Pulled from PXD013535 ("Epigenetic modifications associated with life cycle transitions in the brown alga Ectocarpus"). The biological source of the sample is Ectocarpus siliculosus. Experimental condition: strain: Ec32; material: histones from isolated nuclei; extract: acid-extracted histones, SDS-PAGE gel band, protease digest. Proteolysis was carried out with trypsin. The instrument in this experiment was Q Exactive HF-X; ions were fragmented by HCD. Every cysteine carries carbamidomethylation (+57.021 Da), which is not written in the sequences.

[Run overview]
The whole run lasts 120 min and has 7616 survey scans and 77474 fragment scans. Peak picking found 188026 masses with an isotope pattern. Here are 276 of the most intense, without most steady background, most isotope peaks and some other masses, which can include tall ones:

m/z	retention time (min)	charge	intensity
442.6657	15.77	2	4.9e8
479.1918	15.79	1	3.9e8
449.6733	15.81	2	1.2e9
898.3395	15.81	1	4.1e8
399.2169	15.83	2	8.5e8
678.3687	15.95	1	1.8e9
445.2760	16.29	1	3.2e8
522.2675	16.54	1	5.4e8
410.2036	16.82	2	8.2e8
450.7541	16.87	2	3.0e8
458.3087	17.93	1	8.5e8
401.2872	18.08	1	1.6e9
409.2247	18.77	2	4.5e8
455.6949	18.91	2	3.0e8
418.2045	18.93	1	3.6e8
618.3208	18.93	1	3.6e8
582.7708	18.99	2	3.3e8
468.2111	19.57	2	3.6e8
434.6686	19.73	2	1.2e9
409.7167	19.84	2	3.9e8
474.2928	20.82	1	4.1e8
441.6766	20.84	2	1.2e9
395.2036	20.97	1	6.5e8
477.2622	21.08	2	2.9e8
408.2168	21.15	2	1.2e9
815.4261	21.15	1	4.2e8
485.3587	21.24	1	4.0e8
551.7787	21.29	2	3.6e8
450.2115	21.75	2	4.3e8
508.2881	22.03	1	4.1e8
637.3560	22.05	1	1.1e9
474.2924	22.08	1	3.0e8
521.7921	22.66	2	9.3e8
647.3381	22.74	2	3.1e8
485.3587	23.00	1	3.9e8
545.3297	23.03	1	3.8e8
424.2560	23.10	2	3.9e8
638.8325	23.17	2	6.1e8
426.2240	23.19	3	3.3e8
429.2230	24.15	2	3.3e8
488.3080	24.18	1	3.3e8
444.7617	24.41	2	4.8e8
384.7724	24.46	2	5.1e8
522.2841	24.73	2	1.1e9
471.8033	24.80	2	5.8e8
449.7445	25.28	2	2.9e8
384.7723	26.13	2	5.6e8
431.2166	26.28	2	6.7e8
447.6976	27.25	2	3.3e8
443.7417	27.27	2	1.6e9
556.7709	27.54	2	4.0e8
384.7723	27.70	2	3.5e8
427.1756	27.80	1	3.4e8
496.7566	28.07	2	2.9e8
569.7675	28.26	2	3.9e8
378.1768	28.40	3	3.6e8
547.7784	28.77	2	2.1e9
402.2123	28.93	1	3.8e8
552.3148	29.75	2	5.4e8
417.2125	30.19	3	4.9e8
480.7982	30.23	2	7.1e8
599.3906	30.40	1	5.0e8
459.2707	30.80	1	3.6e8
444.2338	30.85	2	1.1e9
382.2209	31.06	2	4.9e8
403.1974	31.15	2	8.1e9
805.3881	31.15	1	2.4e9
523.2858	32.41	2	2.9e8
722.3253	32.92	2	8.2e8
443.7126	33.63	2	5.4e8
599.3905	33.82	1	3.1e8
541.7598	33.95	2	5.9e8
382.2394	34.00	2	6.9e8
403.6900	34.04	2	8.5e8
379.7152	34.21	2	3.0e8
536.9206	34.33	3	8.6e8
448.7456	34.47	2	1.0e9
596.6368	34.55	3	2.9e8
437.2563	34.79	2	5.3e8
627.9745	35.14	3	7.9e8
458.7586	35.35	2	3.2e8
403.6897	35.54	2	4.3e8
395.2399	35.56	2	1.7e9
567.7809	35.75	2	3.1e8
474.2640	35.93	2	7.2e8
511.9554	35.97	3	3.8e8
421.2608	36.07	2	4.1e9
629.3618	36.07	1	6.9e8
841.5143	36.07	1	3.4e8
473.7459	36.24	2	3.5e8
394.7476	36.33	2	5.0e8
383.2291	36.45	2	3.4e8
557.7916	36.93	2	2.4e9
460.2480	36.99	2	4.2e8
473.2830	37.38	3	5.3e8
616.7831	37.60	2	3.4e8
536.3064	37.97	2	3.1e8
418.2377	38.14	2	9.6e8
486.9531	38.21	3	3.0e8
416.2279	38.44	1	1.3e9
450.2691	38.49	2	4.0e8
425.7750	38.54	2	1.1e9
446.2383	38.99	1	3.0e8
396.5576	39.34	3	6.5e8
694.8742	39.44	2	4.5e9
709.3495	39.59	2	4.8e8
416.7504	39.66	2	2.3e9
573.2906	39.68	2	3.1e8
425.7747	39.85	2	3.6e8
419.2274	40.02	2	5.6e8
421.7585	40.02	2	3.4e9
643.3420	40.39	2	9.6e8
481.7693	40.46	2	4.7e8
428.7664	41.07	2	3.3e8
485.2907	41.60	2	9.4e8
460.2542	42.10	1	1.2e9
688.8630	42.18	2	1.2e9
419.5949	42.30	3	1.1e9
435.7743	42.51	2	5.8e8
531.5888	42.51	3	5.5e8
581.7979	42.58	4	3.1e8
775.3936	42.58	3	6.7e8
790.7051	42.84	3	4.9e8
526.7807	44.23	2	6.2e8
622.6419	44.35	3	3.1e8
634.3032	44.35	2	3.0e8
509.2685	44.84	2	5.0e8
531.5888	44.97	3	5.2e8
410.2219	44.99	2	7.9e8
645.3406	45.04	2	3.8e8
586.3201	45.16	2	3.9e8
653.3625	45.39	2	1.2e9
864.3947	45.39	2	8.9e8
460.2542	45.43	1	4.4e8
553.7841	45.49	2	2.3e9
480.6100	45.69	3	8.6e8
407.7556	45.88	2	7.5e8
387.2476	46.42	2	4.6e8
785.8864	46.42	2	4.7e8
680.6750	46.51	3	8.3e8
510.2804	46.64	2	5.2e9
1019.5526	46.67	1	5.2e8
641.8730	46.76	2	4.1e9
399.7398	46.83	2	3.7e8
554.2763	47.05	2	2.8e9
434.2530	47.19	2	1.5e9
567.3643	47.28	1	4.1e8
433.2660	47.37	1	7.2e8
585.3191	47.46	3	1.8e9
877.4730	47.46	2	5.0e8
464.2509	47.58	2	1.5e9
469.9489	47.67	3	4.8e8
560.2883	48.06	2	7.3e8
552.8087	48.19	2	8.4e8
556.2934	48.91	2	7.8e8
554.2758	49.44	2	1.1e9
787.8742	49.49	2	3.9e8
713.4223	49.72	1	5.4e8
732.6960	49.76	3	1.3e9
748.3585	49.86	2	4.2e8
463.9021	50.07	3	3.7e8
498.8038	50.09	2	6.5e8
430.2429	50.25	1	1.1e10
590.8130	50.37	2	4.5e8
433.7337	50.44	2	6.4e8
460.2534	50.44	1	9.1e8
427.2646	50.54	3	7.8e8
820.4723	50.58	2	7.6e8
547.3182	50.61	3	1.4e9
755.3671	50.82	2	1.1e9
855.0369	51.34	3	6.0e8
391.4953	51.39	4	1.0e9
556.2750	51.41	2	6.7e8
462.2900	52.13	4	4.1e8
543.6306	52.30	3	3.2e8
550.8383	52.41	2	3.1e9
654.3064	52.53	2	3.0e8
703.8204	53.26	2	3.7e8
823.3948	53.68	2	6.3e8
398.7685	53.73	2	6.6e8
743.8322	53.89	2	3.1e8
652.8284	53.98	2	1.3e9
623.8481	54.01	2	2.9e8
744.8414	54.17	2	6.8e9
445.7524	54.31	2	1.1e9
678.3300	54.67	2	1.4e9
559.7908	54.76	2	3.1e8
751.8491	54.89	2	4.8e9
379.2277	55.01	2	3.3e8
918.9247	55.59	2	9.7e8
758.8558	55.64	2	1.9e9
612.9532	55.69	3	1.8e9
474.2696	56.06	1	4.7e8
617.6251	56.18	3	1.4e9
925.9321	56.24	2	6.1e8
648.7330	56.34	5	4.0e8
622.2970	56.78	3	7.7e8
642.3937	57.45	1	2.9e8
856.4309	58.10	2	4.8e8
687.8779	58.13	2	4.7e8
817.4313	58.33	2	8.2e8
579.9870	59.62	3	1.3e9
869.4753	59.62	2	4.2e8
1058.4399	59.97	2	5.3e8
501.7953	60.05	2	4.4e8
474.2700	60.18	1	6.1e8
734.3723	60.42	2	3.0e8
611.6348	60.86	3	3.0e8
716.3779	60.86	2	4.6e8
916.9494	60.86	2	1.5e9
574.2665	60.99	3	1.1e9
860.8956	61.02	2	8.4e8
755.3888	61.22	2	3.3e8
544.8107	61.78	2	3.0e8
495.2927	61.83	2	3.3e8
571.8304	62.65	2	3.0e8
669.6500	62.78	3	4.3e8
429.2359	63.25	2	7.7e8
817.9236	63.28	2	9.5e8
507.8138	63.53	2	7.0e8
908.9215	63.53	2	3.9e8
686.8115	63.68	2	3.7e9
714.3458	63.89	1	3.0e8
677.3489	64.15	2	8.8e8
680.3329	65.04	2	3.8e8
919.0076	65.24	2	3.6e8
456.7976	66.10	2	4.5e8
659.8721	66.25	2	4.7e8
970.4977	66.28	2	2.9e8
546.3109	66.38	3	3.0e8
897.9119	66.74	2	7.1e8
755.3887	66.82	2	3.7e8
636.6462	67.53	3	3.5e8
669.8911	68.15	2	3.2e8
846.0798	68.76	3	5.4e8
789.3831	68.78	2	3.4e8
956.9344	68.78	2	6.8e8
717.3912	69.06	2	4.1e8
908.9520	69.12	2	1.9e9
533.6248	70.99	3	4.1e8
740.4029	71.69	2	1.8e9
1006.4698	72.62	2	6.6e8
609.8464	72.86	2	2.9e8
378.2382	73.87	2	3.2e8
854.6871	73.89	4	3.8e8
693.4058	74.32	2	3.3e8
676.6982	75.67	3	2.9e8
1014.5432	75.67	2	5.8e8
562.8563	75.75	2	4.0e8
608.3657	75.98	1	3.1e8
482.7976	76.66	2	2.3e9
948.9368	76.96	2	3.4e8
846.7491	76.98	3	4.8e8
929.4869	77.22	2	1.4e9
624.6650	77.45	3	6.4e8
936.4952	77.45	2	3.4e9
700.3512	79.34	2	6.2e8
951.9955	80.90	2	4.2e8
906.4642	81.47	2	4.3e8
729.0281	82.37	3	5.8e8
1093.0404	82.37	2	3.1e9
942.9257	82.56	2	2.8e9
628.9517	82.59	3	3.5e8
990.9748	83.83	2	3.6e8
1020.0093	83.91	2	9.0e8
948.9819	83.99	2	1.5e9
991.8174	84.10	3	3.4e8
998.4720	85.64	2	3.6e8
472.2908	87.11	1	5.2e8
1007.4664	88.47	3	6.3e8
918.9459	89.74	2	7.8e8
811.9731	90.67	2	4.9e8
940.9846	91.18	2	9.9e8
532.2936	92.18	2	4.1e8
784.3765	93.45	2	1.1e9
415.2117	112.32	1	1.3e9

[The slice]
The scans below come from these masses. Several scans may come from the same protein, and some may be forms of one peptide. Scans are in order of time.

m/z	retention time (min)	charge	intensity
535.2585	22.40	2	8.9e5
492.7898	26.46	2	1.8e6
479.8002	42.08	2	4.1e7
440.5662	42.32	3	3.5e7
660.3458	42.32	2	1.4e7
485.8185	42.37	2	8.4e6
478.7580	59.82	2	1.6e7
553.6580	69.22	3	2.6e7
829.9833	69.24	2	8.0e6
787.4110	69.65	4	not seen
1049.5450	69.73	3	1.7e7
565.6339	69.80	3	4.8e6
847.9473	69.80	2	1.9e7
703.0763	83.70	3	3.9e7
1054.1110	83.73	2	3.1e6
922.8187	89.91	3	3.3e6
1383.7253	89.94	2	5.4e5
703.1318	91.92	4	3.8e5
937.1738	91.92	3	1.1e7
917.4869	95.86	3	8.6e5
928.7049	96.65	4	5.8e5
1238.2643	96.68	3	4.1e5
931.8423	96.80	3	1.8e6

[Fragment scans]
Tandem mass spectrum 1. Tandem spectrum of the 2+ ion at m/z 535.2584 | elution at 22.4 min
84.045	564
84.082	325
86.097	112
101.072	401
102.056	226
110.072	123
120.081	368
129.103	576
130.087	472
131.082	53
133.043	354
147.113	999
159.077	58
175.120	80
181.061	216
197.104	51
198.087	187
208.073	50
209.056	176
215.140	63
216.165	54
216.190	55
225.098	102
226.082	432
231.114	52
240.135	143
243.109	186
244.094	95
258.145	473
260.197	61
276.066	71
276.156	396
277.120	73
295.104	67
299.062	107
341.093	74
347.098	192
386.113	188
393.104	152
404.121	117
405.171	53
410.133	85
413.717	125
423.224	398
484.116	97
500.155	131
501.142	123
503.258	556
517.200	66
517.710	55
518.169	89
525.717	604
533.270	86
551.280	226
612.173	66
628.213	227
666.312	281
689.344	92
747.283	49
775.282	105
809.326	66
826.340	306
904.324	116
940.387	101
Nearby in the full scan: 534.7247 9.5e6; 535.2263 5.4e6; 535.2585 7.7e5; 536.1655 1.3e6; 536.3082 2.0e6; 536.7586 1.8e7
Ion assignments: no ion series assigned
Proposed peptide: no reliable match
Some peaks fit a peptide that may have been co-isolated: QNCDQFEK, charge 2, m/z 534.72; its peaks: y1 147.113 | b2 243.109 | y2 276.156 | y3 423.224 | b4 518.169 | y4 551.280 | y5 666.312 | y6 826.340 | y7 940.387

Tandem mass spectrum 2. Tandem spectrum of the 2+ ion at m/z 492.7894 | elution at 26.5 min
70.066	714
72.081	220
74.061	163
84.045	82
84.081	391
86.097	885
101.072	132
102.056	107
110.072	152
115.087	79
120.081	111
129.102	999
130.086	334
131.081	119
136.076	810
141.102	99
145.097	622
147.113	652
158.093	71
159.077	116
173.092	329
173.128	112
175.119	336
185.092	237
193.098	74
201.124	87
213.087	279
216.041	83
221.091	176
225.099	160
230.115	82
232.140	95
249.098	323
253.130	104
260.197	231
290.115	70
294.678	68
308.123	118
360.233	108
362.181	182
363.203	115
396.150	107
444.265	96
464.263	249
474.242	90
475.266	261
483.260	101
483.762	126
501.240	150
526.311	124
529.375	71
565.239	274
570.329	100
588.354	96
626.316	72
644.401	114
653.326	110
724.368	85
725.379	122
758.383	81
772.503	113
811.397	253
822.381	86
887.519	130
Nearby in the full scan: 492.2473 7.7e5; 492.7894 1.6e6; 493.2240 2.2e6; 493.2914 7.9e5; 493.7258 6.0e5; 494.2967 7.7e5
Ion assignments: imm P 70.066 | imm V 72.081 | imm K-NH3 84.081 | imm L/I 86.097 | y1-H2O 129.102 | y1-NH3 130.086 | y1 147.113 | a2 185.092 | b2 213.087 | y2 260.197 | y8++ 444.265 | y5 529.375 | b6 626.316 | y6 644.401 | b7 725.379 | y7 772.503 | y8 887.519
Proposed peptide: PDKDVAVLK [0.99]

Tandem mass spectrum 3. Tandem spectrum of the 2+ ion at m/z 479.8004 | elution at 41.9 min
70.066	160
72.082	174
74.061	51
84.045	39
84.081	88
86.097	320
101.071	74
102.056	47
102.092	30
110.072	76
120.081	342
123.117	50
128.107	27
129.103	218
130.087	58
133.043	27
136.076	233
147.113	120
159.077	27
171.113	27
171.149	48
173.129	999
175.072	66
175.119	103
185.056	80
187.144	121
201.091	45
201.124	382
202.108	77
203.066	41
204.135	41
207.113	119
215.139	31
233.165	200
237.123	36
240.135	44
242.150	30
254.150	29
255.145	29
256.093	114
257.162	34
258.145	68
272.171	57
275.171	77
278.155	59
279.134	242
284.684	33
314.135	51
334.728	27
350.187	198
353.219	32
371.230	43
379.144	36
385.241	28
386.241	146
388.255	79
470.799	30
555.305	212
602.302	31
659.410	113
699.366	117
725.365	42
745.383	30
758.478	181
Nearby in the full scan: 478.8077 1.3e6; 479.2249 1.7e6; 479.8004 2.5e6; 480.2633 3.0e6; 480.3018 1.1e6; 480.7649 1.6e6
Ion assignments: imm V 72.082 | a1 74.061 | imm Q-NH3 84.045 | imm K-NH3 84.081 | imm L/I 86.097 | imm Q 101.071 | y1-H2O 129.103 | y1-NH3 130.087 | y1 147.113 | a2 173.129 | b2 201.124 | y2-H2O 257.162 | y2-NH3 258.145 | y2 275.171 | y3-NH3 371.230 | y3 388.255 | parent-H2O++ 470.799 | y6 659.410 | y7 758.478
Proposed peptide: TVVGTIIQK [0.99]

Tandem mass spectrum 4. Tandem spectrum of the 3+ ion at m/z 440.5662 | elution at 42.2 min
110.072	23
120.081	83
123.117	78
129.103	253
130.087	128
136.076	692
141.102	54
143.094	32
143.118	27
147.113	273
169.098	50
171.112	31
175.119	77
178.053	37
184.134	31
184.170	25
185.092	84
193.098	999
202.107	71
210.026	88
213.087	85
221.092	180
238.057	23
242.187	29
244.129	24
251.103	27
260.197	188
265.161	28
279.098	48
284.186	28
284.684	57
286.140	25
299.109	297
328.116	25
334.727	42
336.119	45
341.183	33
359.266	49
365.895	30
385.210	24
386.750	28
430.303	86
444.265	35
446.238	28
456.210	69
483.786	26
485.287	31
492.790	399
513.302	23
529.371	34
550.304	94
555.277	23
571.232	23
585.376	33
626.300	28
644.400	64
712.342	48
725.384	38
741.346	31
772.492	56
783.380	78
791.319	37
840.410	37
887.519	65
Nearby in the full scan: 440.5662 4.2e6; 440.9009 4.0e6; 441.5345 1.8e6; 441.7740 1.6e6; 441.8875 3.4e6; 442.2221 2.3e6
Compared with scan 2, the neutral mass is about 335.11 Da heavier. Recurring here: scan 2's y1, y2, y5, y6, y7, y8 and y8++.
Ion assignments: y1-H2O 129.103 | y1-NH3 130.087 | imm Y 136.076 | internal-VA-CO 143.118 | y1 147.113 | internal-VA 171.112 | internal-DP-CO 185.092 | a2 193.098 | internal-DP 213.087 | b2 221.092 | y2-H2O 242.187 | internal-DK 244.129 | internal-YD-CO 251.103 | y2 260.197 | internal-YD 279.098 | internal-DVA 286.140 | internal-DPD 328.116 | b3 336.119 | internal-PDK 341.183 | y3 359.266 | internal-DVAV 385.210 | y7++ 386.750 | y4 430.303 | y8++ 444.265 | internal-DPDK 456.210 | y9-H2O++ 483.786 | y9++ 492.790 | y5 529.371 | y10++ 550.304 | internal-PDKDV 555.277 | y6 644.400 | y7 772.492 | b7 791.319 | y8 887.519
Proposed peptide: GYDPDKDVAVLK [0.99]

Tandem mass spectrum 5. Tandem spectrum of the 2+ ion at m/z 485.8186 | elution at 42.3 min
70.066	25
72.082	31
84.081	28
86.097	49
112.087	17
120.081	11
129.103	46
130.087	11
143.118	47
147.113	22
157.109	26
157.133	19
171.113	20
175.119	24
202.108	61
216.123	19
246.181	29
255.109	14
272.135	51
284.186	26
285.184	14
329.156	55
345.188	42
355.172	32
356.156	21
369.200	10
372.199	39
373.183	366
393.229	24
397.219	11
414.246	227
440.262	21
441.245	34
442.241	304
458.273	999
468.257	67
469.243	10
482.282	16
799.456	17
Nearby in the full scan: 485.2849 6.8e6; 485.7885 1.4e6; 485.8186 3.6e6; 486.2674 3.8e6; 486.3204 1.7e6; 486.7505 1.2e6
Ion assignments: imm V 72.082 | imm K-NH3 84.081 | imm L/I 86.097 | y1-H2O 129.103 | y1-NH3 130.087 | y1 147.113 | y2 246.181
Proposed peptide: KGVLVLDVK [0.90]

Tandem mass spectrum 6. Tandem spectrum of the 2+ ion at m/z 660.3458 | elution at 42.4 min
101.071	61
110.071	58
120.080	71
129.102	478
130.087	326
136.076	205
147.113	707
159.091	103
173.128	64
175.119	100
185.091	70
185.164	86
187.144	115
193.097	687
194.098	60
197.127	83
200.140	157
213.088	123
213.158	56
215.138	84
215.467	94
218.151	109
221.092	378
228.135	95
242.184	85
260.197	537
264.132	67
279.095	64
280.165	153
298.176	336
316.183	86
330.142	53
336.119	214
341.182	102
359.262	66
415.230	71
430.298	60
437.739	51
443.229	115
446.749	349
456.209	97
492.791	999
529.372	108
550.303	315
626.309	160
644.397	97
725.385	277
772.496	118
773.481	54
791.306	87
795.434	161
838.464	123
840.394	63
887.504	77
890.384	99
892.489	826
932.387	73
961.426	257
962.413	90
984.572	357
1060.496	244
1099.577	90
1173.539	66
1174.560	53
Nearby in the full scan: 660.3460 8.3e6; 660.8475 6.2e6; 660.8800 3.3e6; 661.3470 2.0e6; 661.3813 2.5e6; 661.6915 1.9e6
The same neutral mass as scan 4, in a different charge state and at about the same time. The peaks in common include that scan's y2, y3, y4, y5, y6, y7, y9++ and y10++.
Ion assignments: y1-H2O 129.102 | y1-NH3 130.087 | imm Y 136.076 | y1 147.113 | internal-DP-CO 185.091 | internal-VL-CO 185.164 | a2 193.097 | a2 iso1 194.098 | internal-DP 213.088 | internal-VL 213.158 | b2 221.092 | y2-H2O 242.184 | y2 260.197 | b6-NH3++ 330.142 | b3 336.119 | internal-PDK 341.182 | y3 359.262 | y4 430.298 | internal-DPDK 456.209 | y9++ 492.791 | y5 529.372 | y10++ 550.303 | y6 644.397 | y7 772.496 | b8 890.384 | b9 961.426 | y9 984.572 | b10 1060.496
Proposed peptide: GYDPDKDVAVLK [0.99]

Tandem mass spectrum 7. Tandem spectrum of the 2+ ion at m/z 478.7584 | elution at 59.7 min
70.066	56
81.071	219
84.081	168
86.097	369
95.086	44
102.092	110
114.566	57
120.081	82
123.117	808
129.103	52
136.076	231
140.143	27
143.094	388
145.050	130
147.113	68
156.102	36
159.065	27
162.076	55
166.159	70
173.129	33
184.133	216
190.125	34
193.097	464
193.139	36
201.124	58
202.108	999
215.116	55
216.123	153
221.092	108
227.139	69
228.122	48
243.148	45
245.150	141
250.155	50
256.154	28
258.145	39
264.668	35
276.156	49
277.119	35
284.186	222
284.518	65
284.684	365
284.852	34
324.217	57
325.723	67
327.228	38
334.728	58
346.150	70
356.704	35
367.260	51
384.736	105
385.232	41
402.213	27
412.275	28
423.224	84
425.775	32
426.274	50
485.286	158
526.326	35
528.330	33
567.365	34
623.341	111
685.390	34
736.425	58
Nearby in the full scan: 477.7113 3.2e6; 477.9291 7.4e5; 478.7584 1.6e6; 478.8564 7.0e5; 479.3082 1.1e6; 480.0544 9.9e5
Ion assignments: imm K-NH3 84.081 | imm L/I 86.097 | imm F 120.081 | y1-H2O 129.103 | imm Y 136.076 | y1 147.113 | a2 193.097 | b2 221.092 | y2-H2O 258.145 | y2 276.156 | y3 423.224 | y5 623.341 | y6 736.425
Proposed peptide: GYISIFEK [0.99]

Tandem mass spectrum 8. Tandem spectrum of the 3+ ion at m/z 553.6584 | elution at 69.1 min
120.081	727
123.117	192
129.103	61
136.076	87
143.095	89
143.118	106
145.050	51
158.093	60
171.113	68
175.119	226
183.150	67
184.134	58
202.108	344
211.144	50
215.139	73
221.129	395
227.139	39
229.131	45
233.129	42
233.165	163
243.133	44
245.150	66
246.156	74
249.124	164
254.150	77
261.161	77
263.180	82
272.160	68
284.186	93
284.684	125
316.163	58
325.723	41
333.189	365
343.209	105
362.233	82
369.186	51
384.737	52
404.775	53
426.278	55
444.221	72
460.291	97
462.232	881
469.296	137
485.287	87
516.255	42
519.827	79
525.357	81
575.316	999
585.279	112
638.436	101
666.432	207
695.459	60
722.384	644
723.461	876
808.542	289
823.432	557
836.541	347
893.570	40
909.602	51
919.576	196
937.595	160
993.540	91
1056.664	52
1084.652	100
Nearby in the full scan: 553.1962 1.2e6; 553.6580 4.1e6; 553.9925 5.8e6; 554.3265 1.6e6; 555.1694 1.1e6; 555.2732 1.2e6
Ion assignments: imm F 120.081 | internal-IG-CO 143.118 | y1-NH3 158.093 | internal-IG 171.113 | y1 175.119 | internal-PI-CO 183.150 | internal-PI 211.144 | internal-IT 215.139 | internal-TF-CO 221.129 | y2-NH3 229.131 | internal-FL-CO 233.165 | internal-LE 243.133 | y2 246.156 | internal-TF 249.124 | internal-GIT-H2O 254.150 | internal-FL 261.161 | internal-GIT 272.160 | y3-NH3 316.163 | y3 333.189 | b3 343.209 | b7++ 362.233 | y4-H2O 444.221 | b9-H2O++ 460.291 | y4 462.232 | b9++ 469.296 | y5 575.316 | a6 638.436 | b6 666.432 | y6 722.384 | a8 808.542 | y7 823.432 | b8 836.541 | b9-H2O 919.576 | y9 993.540 | a10 1056.664 | b10 1084.652
Proposed peptide: VSRPIIGITFLESAR [0.99]

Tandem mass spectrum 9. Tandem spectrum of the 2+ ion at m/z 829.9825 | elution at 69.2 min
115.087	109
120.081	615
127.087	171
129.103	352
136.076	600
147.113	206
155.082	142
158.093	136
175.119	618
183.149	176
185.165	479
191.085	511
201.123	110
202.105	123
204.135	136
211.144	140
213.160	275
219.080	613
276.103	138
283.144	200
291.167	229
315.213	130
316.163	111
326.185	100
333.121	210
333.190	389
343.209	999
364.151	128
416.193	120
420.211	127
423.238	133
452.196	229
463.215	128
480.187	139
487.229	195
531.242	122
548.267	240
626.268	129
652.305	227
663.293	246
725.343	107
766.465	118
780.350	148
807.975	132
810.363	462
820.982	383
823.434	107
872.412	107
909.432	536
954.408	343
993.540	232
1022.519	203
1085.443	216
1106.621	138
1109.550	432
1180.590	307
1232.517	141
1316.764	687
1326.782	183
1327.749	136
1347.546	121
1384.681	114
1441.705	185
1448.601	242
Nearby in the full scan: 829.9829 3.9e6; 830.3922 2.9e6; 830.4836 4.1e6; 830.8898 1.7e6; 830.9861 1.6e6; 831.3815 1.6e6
Same neutral mass as scan 8, in a different charge state and at about the same time. The peaks in common include that scan's b3, y1, y3, y7 and y9.
Ion assignments: imm F 120.081 | y1-NH3 158.093 | y1 175.119 | a3 315.213 | y3-NH3 316.163 | b3-NH3 326.185 | y3 333.190 | b3 343.209 | b4-NH3 423.238 | parent-H2O++ 820.982 | y7 823.434 | y9 993.540 | y10 1106.621 | y12 1316.764 | b12 1326.782
Proposed peptide: VSRPIIGITFLESAR [0.90]

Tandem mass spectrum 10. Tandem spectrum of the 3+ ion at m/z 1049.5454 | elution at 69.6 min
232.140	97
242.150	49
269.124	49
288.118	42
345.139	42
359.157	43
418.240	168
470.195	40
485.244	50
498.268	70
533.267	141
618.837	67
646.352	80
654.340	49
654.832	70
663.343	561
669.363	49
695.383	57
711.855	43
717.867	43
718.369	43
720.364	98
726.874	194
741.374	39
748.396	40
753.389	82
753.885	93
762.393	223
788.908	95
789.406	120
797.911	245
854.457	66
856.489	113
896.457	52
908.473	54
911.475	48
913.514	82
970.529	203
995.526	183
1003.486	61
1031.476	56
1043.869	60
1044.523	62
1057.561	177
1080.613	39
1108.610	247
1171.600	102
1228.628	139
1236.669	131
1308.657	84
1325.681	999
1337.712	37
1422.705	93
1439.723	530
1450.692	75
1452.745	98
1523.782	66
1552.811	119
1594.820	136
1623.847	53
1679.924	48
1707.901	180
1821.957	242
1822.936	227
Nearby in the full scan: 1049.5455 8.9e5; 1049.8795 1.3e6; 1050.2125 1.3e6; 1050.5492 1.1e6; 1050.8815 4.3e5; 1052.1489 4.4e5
Ion assignments: y2 232.140 | internal-IQ 242.150 | internal-NPG 269.124 | internal-TDA 288.118 | internal-QTD 345.139 | internal-TDAA 359.157 | y4 418.240 | b5 485.244 | b10++ 498.268 | y5 533.267 | b12++ 618.837 | y6 646.352 | y14-H2O++ 654.340 | y14-NH3++ 654.832 | y14++ 663.343 | b13++ 669.363 | b7 695.383 | y15-NH3++ 711.855 | b14-H2O++ 717.867 | b14-NH3++ 718.369 | y15++ 720.364 | b14++ 726.874 | b15-H2O++ 753.389 | b15-NH3++ 753.885 | b15++ 762.393 | b16-H2O++ 788.908 | b16-NH3++ 789.406 | b16++ 797.911 | b17++ 854.457 | y8 856.489 | b9 896.457 | b18++ 911.475 | y9 913.514 | y10 970.529 | b10 995.526 | parent-NH3+++ 1043.869 | y11 1057.561 | a11 1080.613 | b11 1108.610 | y12 1171.600 | y13 1228.628 | b12 1236.669 | y14-NH3 1308.657 | y14 1325.681 | b13 1337.712 | y15-NH3 1422.705 | y15 1439.723 | b14 1452.745 | b15 1523.782 | y16 1552.811 | b16 1594.820 | y17 1623.847 | b17 1707.901 | b18 1821.957
Proposed peptide: SPSGRPISNVIQTDAAINPGNSGGPLLDSVGR [0.99]

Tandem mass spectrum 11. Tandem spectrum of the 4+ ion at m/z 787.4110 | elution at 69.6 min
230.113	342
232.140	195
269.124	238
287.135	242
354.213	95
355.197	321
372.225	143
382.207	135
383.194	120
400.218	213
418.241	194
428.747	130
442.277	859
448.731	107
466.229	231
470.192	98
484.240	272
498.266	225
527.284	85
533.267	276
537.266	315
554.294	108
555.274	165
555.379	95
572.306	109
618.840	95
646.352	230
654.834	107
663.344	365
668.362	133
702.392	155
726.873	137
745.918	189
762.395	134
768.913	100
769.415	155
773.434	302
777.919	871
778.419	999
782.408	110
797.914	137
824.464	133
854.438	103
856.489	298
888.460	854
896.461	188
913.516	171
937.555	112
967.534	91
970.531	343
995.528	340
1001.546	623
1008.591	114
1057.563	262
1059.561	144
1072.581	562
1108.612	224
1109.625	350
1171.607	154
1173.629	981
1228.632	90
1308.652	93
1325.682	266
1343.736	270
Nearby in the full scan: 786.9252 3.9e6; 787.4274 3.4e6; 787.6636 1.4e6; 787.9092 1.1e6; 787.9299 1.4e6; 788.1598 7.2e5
Same neutral mass as scan 10, in a different charge state and at about the same time. The peaks in common include that scan's y8, y9, y10, y11, y12, y13, y14 and y14++.
Ion assignments: y2 232.140 | internal-NPG 269.124 | internal-INPG 382.207 | b8-NH3++ 383.194 | y4 418.241 | y8++ 428.747 | b9++ 448.731 | b10++ 498.266 | y5 533.267 | b12++ 618.840 | y6 646.352 | y14-NH3++ 654.834 | y14++ 663.344 | b14++ 726.873 | b15++ 762.395 | b16++ 797.914 | y8 856.489 | b9 896.461 | y9 913.516 | a10 967.534 | y10 970.531 | b10 995.528 | y11 1057.563 | b11 1108.612 | y12 1171.607 | y13 1228.632 | y14-NH3 1308.652 | y14 1325.682
Proposed peptide: SPSGRPISNVIQTDAAINPGNSGGPLLDSVGR [0.99]

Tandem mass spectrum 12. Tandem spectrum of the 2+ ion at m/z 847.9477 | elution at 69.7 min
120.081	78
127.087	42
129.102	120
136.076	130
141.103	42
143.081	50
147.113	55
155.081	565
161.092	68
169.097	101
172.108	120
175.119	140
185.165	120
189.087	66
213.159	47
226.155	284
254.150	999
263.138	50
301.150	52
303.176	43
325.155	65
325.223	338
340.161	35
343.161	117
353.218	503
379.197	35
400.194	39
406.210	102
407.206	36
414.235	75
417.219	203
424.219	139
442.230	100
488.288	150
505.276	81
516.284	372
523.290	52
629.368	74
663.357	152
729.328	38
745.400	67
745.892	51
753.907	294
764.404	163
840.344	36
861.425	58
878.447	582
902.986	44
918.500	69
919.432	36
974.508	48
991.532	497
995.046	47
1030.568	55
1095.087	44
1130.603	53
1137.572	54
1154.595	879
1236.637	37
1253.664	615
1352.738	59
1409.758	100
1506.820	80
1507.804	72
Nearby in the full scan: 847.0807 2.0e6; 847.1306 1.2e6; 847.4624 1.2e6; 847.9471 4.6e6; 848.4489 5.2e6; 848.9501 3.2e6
Ion assignments: imm F 120.081 | internal-PG-CO 127.087 | imm Y 136.076 | internal-PG 155.081 | a2 161.092 | y1 175.119 | b2 189.087 | internal-PGV 254.150 | internal-VY 263.138 | y2 303.176 | b4 343.161 | internal-PGVV 353.218 | y3-NH3 400.194 | a5 414.235 | y3 417.219 | b5-H2O 424.219 | b5 442.230 | y4 516.284 | b6-H2O 523.290 | internal-PGVVYI 629.368 | y5 663.357 | y13-NH3++ 745.400 | y13++ 753.907 | y6 764.404 | y7-NH3 861.425 | y7 878.447 | y8-NH3 974.508 | y8 991.532 | y9-NH3 1137.572 | y9 1154.595 | y10-NH3 1236.637 | y10 1253.664 | y11 1352.738 | y12 1409.758
Proposed peptide: STPGVVYINTFVNQR [0.99]

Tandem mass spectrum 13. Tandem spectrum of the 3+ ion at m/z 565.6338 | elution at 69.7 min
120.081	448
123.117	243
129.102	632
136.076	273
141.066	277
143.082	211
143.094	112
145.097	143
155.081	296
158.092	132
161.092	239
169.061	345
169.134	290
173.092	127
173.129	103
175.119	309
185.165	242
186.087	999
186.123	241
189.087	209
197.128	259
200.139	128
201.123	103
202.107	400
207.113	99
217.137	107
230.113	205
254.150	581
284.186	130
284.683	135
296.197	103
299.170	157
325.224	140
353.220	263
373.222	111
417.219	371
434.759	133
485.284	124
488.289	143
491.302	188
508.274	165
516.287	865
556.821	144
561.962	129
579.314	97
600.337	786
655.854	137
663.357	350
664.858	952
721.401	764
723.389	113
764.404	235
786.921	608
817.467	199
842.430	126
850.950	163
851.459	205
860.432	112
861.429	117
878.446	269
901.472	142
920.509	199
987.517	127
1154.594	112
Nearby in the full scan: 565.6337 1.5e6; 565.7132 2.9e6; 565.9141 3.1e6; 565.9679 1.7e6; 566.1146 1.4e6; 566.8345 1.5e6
The same neutral mass as scan 12, in a different charge state and at about the same time. Recurring here: that scan's b2, y1, y3, y4, y5, y6, y7 and y9.
Ion assignments: imm F 120.081 | imm Y 136.076 | y1-NH3 158.092 | a2 161.092 | y1 175.119 | b2 189.087 | internal-PGV 254.150 | internal-PGVV 353.220 | y3 417.219 | y4 516.287 | y5 663.357 | y6 764.404 | y7-H2O 860.432 | y7-NH3 861.429 | y7 878.446 | y9 1154.594
Proposed peptide: STPGVVYINTFVNQR [0.99]

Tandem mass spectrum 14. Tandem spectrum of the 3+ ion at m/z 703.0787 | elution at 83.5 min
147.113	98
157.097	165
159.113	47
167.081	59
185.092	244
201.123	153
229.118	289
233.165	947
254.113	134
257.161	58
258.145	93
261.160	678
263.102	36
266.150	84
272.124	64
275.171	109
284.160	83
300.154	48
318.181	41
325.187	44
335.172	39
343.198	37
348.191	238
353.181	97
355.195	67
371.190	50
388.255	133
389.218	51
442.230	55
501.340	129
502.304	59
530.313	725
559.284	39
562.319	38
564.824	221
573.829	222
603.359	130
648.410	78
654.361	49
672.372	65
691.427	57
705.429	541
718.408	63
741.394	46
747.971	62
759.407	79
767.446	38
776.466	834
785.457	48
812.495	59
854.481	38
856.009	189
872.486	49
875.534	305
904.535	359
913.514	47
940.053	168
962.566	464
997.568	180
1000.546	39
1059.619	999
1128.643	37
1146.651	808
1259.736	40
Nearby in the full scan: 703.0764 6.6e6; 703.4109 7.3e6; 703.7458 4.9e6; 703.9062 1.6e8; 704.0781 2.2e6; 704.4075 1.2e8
Ion assignments: y1 147.113 | a2 201.123 | b2 229.118 | b3 300.154 | y5 562.319 | y17+++ 603.359 | y13++ 691.427 | y7 718.408 | y14++ 747.971 | y15++ 812.495 | y16++ 856.009 | y17++ 904.535 | y18++ 940.053 | y19++ 997.568
Proposed peptide: IDAPSELLRPIALGVSNTLK [0.99]
Likely interfering peptide: FLSPSVAGFLLQK, charge 2, m/z 703.91; its peaks: b2 261.160 | y2 275.171 | b3 348.191 | y3 388.255 | y4 501.340 | y5 648.410 | y6 705.429 | b8 759.407 | y7 776.466 | y8 875.534 | y9 962.566 | y10 1059.619 | y11 1146.651 | y12 1259.736

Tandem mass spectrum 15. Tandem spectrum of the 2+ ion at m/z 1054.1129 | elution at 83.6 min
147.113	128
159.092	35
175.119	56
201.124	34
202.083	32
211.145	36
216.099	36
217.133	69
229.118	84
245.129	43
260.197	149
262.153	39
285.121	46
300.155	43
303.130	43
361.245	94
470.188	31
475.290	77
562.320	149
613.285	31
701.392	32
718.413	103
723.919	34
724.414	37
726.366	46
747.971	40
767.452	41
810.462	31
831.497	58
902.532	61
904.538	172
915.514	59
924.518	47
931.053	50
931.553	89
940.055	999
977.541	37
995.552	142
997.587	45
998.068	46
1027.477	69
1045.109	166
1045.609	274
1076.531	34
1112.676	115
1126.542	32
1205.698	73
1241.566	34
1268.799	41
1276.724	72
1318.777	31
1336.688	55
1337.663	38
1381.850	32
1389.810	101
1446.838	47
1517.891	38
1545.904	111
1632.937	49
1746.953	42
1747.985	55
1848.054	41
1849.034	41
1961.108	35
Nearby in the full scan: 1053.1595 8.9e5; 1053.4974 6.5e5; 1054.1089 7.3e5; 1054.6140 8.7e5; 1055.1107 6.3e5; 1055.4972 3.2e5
Same neutral mass as scan 14, at another charge and at about the same time. The peaks in common include scan 14's b2, b3, y1, y5, y7, y14++, y17++ and y18++.
Ion assignments: y1 147.113 | a2 201.124 | internal-SN 202.083 | internal-PI 211.145 | internal-NT 216.099 | b2 229.118 | y2 260.197 | internal-SNT-H2O 285.121 | b3 300.155 | internal-SNT 303.130 | y3 361.245 | y4 475.290 | y5 562.320 | b6 613.285 | y7-NH3 701.392 | y7 718.413 | b14++ 723.919 | b14++ iso1 724.414 | b7 726.366 | y14++ 747.971 | y8 831.497 | y9 902.532 | y17++ 904.538 | b18-H2O++ 915.514 | b18++ 924.518 | y18-H2O++ 931.053 | y18-NH3++ 931.553 | y18++ 940.055 | b9-H2O 977.541 | b9 995.552 | parent-H2O++ 1045.109 | parent-NH3++ 1045.609 | y11 1112.676 | b11 1205.698 | b12 1276.724 | y13 1381.850 | b13 1389.810 | b14 1446.838 | b15 1545.904 | b16 1632.937 | b17 1746.953 | b19 1961.108
Proposed peptide: IDAPSELLRPIALGVSNTLK [0.99]

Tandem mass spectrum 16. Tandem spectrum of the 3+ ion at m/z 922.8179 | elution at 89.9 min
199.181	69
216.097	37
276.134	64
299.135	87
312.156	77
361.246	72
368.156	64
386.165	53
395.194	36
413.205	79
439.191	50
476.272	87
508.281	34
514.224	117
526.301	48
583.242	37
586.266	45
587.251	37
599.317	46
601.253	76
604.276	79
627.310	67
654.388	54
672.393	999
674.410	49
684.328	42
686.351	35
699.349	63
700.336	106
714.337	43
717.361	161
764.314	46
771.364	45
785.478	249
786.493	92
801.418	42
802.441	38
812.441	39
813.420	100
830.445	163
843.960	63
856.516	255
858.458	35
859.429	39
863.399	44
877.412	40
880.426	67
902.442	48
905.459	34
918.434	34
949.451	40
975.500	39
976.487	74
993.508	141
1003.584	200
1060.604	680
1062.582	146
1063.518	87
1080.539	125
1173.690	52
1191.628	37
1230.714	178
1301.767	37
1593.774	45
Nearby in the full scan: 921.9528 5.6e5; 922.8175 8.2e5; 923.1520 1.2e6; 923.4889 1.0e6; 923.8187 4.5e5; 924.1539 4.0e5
Ion assignments: a2 199.181 | internal-NT 216.097 | internal-GFA 276.134 | internal-PSGG 299.135 | internal-PVD 312.156 | y3 361.246 | internal-PSGGS 386.165 | internal-PVDT 413.205 | y4 476.272 | y6-H2O 654.388 | y6 672.393 | b7-H2O 699.349 | b7-NH3 700.336 | b7 717.361 | y7 785.478 | b8-H2O 812.441 | b8-NH3 813.420 | b8 830.445 | y18++ 843.960 | y8 856.516 | b9-H2O 975.500 | b9-NH3 976.487 | b9 993.508 | y9 1003.584 | y10 1060.604 | b10-NH3 1063.518 | b10 1080.539 | y11 1173.690 | y12 1230.714 | b17 1593.774
Proposed peptide: IIGM[Oxidation]NTAIYSPSGGSAGIGFAIPVDTLK [0.99]

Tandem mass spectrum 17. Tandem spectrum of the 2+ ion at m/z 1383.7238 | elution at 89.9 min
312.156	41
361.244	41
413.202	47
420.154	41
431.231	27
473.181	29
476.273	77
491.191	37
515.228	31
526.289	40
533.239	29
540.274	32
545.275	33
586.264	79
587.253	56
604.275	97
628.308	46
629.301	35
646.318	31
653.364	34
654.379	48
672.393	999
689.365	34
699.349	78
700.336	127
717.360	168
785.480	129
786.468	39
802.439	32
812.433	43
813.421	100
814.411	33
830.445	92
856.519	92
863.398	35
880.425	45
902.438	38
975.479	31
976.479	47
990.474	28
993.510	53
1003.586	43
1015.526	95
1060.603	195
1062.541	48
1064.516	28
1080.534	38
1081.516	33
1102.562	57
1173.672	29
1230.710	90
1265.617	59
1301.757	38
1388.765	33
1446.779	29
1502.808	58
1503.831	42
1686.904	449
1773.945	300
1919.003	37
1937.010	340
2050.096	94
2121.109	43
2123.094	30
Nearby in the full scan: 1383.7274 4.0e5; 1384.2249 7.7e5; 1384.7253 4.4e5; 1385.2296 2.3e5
The same neutral mass as scan 16, in a different charge state and at about the same time. Shared peaks include scan 16's y4, y6, y7, y8, y9, y10, y11 and y12.
Ion assignments: internal-PVD 312.156 | y3 361.244 | internal-PVDT 413.202 | internal-GM[Oxidation]NT 420.154 | b4 431.231 | y4 476.273 | internal-PVDTL 526.289 | b5 545.275 | b6-H2O 628.308 | b6-NH3 629.301 | b6 646.318 | b7-CH4SO 653.364 | y6-H2O 654.379 | y6 672.393 | a7 689.365 | b7-H2O 699.349 | b7-NH3 700.336 | b7 717.360 | y7 785.480 | b8-H2O 812.433 | b8-NH3 813.421 | b8 830.445 | y8 856.519 | b9-H2O 975.479 | b9-NH3 976.479 | b9 993.510 | y9 1003.586 | y10 1060.603 | b10-H2O 1062.541 | b10 1080.534 | y23-H2O++ 1102.562 | y11 1173.672 | y12 1230.710 | y13 1301.757 | y14 1388.765 | y16 1502.808 | y18 1686.904 | y19 1773.945 | y20-H2O 1919.003 | y20 1937.010 | y21 2050.096 | y22 2121.109
Proposed peptide: IIGM[Oxidation]NTAIYSPSGGSAGIGFAIPVDTLK [0.99]

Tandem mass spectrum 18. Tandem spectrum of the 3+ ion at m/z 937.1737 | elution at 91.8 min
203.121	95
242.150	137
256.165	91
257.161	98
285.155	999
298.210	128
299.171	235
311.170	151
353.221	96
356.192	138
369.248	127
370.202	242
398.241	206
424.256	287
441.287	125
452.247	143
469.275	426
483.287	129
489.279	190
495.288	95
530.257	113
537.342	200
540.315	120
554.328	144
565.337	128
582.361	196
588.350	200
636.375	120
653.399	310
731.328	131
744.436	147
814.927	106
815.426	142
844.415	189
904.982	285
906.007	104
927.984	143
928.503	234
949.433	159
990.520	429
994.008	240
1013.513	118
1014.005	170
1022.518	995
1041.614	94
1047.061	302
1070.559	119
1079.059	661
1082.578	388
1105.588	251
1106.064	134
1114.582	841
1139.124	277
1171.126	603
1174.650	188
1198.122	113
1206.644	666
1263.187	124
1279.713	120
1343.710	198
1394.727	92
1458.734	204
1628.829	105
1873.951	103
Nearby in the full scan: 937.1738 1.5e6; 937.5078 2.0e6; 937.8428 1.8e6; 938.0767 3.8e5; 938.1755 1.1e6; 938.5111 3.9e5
Ion assignments: internal-QL 242.150 | internal-ALA 256.165 | a3 257.161 | b3 285.155 | internal-LAL 298.210 | internal-GQL 299.171 | internal-AIGN 356.192 | internal-LALA 369.248 | b4 398.241 | b5-NH3 452.247 | b5 469.275 | y5 489.279 | internal-PFGLD 530.257 | b6-NH3 565.337 | b6 582.361 | y6 588.350 | b7-NH3 636.375 | b7 653.399 | y8 744.436 | y16++ 814.927 | y16++ iso1 815.426 | y18-H2O++ 927.984 | y20-CH4SO++ 990.520 | y19++ 994.008 | y20-H2O++ 1013.513 | y20-NH3++ 1014.005 | y20++ 1022.518 | y21-CH4SO++ 1047.061 | y21-NH3++ 1070.559 | y21++ 1079.059 | y22-CH4SO++ 1082.578 | y11 1105.588 | y22-NH3++ 1106.064 | y22++ 1114.582 | y23-CH4SO++ 1139.124 | y23++ 1171.126 | y24-NH3++ 1198.122 | y12 1206.644 | y25++ 1263.187 | y13-CH4SO 1279.713 | y13 1343.710 | y14 1458.734 | y16 1628.829
Proposed peptide: VGQLALAIGNPFGLDHTLTM[Oxidation]GVVSGLGR [0.99]

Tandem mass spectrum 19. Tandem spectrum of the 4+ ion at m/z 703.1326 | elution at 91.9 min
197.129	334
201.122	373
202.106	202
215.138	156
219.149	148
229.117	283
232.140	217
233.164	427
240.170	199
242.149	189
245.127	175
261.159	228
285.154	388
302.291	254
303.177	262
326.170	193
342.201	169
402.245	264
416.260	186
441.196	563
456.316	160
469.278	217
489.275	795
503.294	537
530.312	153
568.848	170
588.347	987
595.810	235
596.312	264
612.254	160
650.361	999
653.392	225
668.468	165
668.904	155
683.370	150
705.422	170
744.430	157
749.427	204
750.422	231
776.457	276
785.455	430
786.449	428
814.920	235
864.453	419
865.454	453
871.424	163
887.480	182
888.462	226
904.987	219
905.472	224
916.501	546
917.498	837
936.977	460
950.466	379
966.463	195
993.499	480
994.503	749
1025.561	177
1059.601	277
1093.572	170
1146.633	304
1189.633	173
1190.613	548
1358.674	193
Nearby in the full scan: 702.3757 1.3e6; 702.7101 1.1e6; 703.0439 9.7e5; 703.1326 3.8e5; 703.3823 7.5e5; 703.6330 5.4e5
The same neutral mass as scan 18, at another charge and at about the same time. Shared peaks include that scan's b3, b5, b7, y5, y6, y8 and y16++.
Ion assignments: y2 232.140 | internal-AIG 242.149 | b3 285.154 | y4 402.245 | b5 469.278 | y5 489.275 | y6 588.347 | b7 653.392 | y8 744.430 | y16++ 814.920 | y17++ 888.462 | y18-CH4SO++ 904.987 | y18++ 936.977 | y12-NH3 1189.633
Proposed peptide: VGQLALAIGNPFGLDHTLTM[Oxidation]GVVSGLGR [0.90]

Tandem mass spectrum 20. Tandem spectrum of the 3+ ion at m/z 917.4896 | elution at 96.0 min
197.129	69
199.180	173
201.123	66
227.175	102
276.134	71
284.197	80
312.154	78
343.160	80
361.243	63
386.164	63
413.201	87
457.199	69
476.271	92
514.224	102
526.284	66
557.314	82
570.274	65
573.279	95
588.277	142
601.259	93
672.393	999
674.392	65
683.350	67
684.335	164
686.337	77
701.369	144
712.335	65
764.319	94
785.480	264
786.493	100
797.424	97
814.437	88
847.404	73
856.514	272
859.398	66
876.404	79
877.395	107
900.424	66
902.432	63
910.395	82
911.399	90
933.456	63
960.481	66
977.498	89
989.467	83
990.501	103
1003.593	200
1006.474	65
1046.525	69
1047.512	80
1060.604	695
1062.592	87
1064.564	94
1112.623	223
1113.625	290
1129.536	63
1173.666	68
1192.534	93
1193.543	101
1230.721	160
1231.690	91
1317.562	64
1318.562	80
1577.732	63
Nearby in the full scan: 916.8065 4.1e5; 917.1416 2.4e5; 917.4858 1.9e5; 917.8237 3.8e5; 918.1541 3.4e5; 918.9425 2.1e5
Compared with scan 16, this peptide measures about 15.98 Da lighter. Recurring here: scan 16's y4, y6, y7, y8, y9, y10, y11 and y12. Moved by the same mass: scan 16's b7 to 701.369, b10 to 1064.564.
Ion assignments: internal-PV 197.129 | a2 199.180 | b2 227.175 | internal-GFA 276.134 | b3 284.197 | internal-PVD 312.154 | y3 361.243 | internal-PSGGS 386.164 | internal-PVDT 413.201 | y4 476.271 | internal-PVDTL 526.284 | y6 672.393 | b7-H2O 683.350 | b7-NH3 684.335 | b7 701.369 | y7 785.480 | b8-NH3 797.424 | b8 814.437 | y8 856.514 | b9-NH3 960.481 | b9 977.498 | y9 1003.593 | b10-H2O 1046.525 | b10-NH3 1047.512 | y10 1060.604 | b10 1064.564 | y11 1173.666 | y12 1230.721 | b17 1577.732
Proposed peptide: IIGMNTAIYSPSGGSAGIGFAIPVDTLK [0.99]

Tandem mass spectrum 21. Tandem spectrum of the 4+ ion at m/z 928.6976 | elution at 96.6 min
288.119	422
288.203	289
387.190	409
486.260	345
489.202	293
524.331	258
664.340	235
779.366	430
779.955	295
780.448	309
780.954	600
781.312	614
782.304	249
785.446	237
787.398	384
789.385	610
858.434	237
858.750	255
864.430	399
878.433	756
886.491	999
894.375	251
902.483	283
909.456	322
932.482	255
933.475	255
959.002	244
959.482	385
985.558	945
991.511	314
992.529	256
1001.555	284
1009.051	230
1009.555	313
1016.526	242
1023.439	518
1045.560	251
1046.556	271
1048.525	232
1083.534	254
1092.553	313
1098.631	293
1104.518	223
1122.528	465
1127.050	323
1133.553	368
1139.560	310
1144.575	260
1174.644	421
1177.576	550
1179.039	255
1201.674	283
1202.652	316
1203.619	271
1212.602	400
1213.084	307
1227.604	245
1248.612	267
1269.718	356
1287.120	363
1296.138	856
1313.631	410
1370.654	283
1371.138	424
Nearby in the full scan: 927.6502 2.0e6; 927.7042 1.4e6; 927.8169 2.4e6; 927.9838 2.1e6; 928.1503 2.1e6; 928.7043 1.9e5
Ion assignments: y2 288.203 | y4 524.331 | b7 781.312 | y6 785.446 | y7 886.491 | y8 985.558 | b9 1023.439 | y9 1098.631 | b10-H2O 1104.518 | b10 1122.528 | y11 1269.718
Proposed peptide: DAFSM[Oxidation]NVLEVPAGTGSGFVWDDQ[Deamidated]GNIVTNFHVIR at M+2 [0.55]; or DAFSM[Oxidation]NVLEVPAGTGSGFVWDDQGN[Deamidated]IVTNFHVIR at M+2 [0.20]; or DAFSM[Oxidation]NVLEVPAGTGSGFVWDDQGNIVTNFHVIR at M+3 [0.10]; or another sequence or form [0.15]
The extra dalton could be deamidation or an isotope peak.

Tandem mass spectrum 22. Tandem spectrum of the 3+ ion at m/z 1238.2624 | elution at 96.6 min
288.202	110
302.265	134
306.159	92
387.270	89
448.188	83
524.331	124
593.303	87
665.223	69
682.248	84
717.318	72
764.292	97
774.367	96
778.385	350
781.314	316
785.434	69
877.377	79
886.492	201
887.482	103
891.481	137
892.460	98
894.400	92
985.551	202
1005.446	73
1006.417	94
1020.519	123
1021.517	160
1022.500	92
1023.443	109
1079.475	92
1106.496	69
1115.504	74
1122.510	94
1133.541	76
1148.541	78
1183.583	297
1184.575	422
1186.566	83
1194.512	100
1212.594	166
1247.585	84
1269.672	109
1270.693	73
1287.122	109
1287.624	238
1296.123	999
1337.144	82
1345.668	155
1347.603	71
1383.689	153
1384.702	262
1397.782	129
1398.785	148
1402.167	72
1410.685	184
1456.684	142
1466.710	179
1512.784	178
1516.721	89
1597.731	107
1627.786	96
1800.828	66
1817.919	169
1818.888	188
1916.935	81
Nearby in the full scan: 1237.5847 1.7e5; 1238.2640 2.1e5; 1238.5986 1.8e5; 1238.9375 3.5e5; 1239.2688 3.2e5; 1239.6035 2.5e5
Ion assignments: y2 288.202 | y3 387.270 | internal-SM[Oxidation]NV 448.188 | y4 524.331 | b6-NH3 665.223 | b6 682.248 | b7-CH4SO 717.318 | b7-NH3 764.292 | b7 781.314 | y6 785.434 | b8-NH3 877.377 | y7 886.492 | b8 894.400 | y8 985.551 | b9-H2O 1005.446 | b9-NH3 1006.417 | b9 1023.443 | b10 1122.510 | y21++ 1183.583 | y23++ 1247.585 | y24-H2O++ 1287.122 | y24-NH3++ 1287.624 | y24++ 1296.123 | y25-NH3++ 1337.144 | y25++ 1345.668 | b13 1347.603 | y12 1397.782 | y12 iso1 1398.785 | y27++ 1466.710 | y13 1512.784 | y14 1627.786 | y15 1817.919 | y16 1916.935
Proposed peptide: DAFSM[Oxidation]NVLEVPAGTGSGFVW[Trp->Kynurenin]DDQGNIVTNFHVIR [0.80]; or another sequence or form [0.20]

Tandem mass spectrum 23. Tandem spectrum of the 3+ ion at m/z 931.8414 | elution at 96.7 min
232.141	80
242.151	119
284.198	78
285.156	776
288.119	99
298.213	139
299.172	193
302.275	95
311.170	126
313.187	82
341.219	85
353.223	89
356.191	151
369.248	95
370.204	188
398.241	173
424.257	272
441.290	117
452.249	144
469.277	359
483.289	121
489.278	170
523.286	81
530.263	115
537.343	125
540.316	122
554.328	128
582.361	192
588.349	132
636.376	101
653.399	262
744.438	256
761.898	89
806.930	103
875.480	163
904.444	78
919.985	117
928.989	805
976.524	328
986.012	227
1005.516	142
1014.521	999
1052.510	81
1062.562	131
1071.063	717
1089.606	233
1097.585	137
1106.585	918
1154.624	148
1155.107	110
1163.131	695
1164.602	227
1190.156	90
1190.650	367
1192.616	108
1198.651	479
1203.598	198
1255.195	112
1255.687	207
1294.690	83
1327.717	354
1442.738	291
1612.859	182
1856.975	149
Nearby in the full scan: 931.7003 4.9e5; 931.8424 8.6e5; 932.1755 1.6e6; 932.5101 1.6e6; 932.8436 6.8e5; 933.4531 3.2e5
Against scan 18, the neutral mass is about 16.00 Da lighter. Shared peaks include that scan's b3, b4, b5, b6, b7, y5, y6 and y8. Moved by the same mass: scan 18's y11 to 1089.606, y12 to 1190.650, y13 to 1327.717, y14 to 1442.738, y16 to 1612.859.
Ion assignments: y2 232.141 | internal-QL 242.151 | b3 285.156 | internal-LAL 298.213 | internal-GQL 299.172 | internal-QLA 313.187 | internal-AIGN 356.191 | internal-LALA 369.248 | b4 398.241 | b5-NH3 452.249 | b5 469.277 | y5 489.278 | internal-PFGLD 530.263 | b6 582.361 | y6 588.349 | b7-NH3 636.376 | b7 653.399 | y8 744.438 | y16++ 806.930 | y9 875.480 | y18-H2O++ 919.985 | y18++ 928.989 | y10 976.524 | y19++ 986.012 | y20-H2O++ 1005.516 | y20++ 1014.521 | y21-NH3++ 1062.562 | y21++ 1071.063 | y11 1089.606 | y22-H2O++ 1097.585 | y22++ 1106.585 | y23-NH3++ 1154.624 | y23++ 1163.131 | y12 1190.650 | y24++ 1198.651 | y25++ 1255.195 | y25++ iso1 1255.687 | y13 1327.717 | y14 1442.738 | y16 1612.859 | y18 1856.975
Proposed peptide: VGQLALAIGNPFGLDHTLTMGVVSGLGR [0.99]

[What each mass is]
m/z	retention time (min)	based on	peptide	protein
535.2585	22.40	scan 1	no label	-
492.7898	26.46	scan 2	PDKDVAVLK	Serine type protease, similar to Protease Do-like 1, chloroplast (D7FK95)
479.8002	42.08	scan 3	TVVGTIIQK	Serine type protease, similar to Protease Do-like 1, chloroplast (D7FK95)
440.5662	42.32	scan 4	GYDPDKDVAVLK	Serine type protease, similar to Protease Do-like 1, chloroplast (D7FK95)
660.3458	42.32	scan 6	GYDPDKDVAVLK	Serine type protease, similar to Protease Do-like 1, chloroplast (D7FK95)
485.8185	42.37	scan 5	KGVLVLDVK	Serine type protease, similar to Protease Do-like 1, chloroplast (D7FK95)
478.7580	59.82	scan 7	GYISIFEK	Serine type protease, similar to Protease Do-like 1, chloroplast (D7FK95)
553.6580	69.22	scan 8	VSRPIIGITFLESAR	Serine type protease, similar to Protease Do-like 1, chloroplast (D7FK95)
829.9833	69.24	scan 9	VSRPIIGITFLESAR	Serine type protease, similar to Protease Do-like 1, chloroplast (D7FK95)
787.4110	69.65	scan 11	SPSGRPISNVIQTDAAINPGNSGGPLLDSVGR	Serine type protease, similar to Protease Do-like 1, chloroplast (D7FK95)
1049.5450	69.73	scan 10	SPSGRPISNVIQTDAAINPGNSGGPLLDSVGR	Serine type protease, similar to Protease Do-like 1, chloroplast (D7FK95)
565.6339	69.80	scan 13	STPGVVYINTFVNQR	Serine type protease, similar to Protease Do-like 1, chloroplast (D7FK95)
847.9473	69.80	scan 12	STPGVVYINTFVNQR	Serine type protease, similar to Protease Do-like 1, chloroplast (D7FK95)
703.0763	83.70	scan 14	IDAPSELLRPIALGVSNTLK	Serine type protease, similar to Protease Do-like 1, chloroplast (D7FK95)
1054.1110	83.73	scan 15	IDAPSELLRPIALGVSNTLK	Serine type protease, similar to Protease Do-like 1, chloroplast (D7FK95)
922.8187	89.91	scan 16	IIGM[Oxidation]NTAIYSPSGGSAGIGFAIPVDTLK	Serine type protease, similar to Protease Do-like 1, chloroplast (D7FK95)
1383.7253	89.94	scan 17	IIGM[Oxidation]NTAIYSPSGGSAGIGFAIPVDTLK	Serine type protease, similar to Protease Do-like 1, chloroplast (D7FK95)
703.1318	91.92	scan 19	VGQLALAIGNPFGLDHTLTM[Oxidation]GVVSGLGR	Serine type protease, similar to Protease Do-like 1, chloroplast (D7FK95)
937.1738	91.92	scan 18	VGQLALAIGNPFGLDHTLTM[Oxidation]GVVSGLGR	Serine type protease, similar to Protease Do-like 1, chloroplast (D7FK95)
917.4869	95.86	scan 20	IIGMNTAIYSPSGGSAGIGFAIPVDTLK	Serine type protease, similar to Protease Do-like 1, chloroplast (D7FK95)
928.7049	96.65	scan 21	DAFSM[Oxidation]NVLEVPAGTGSGFVWDDQ[Deamidated]GNIVTNFHVIR at M+2 (uncertain)	Serine type protease, similar to Protease Do-like 1, chloroplast (D7FK95)
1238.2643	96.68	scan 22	DAFSM[Oxidation]NVLEVPAGTGSGFVW[Trp->Kynurenin]DDQGNIVTNFHVIR (uncertain)	Serine type protease, similar to Protease Do-like 1, chloroplast (D7FK95), if the peptide is right
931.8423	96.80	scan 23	VGQLALAIGNPFGLDHTLTMGVVSGLGR	Serine type protease, similar to Protease Do-like 1, chloroplast (D7FK95)

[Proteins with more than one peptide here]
- Scans 2, 3, 4, 5, 6, 7, 8, 9, 10, 11, 12, 13, 14, 15, 16, 17, 18, 19, 20, 21 and 23: 12 peptides of Serine type protease, similar to Protease Do-like 1, chloroplast (Esi_0142_0050, D7FK95). These scans cover residues 69-125, 150-209, 213-281, 284-298 and 306-314 of its 397 residues. Scan 22 may belong here too.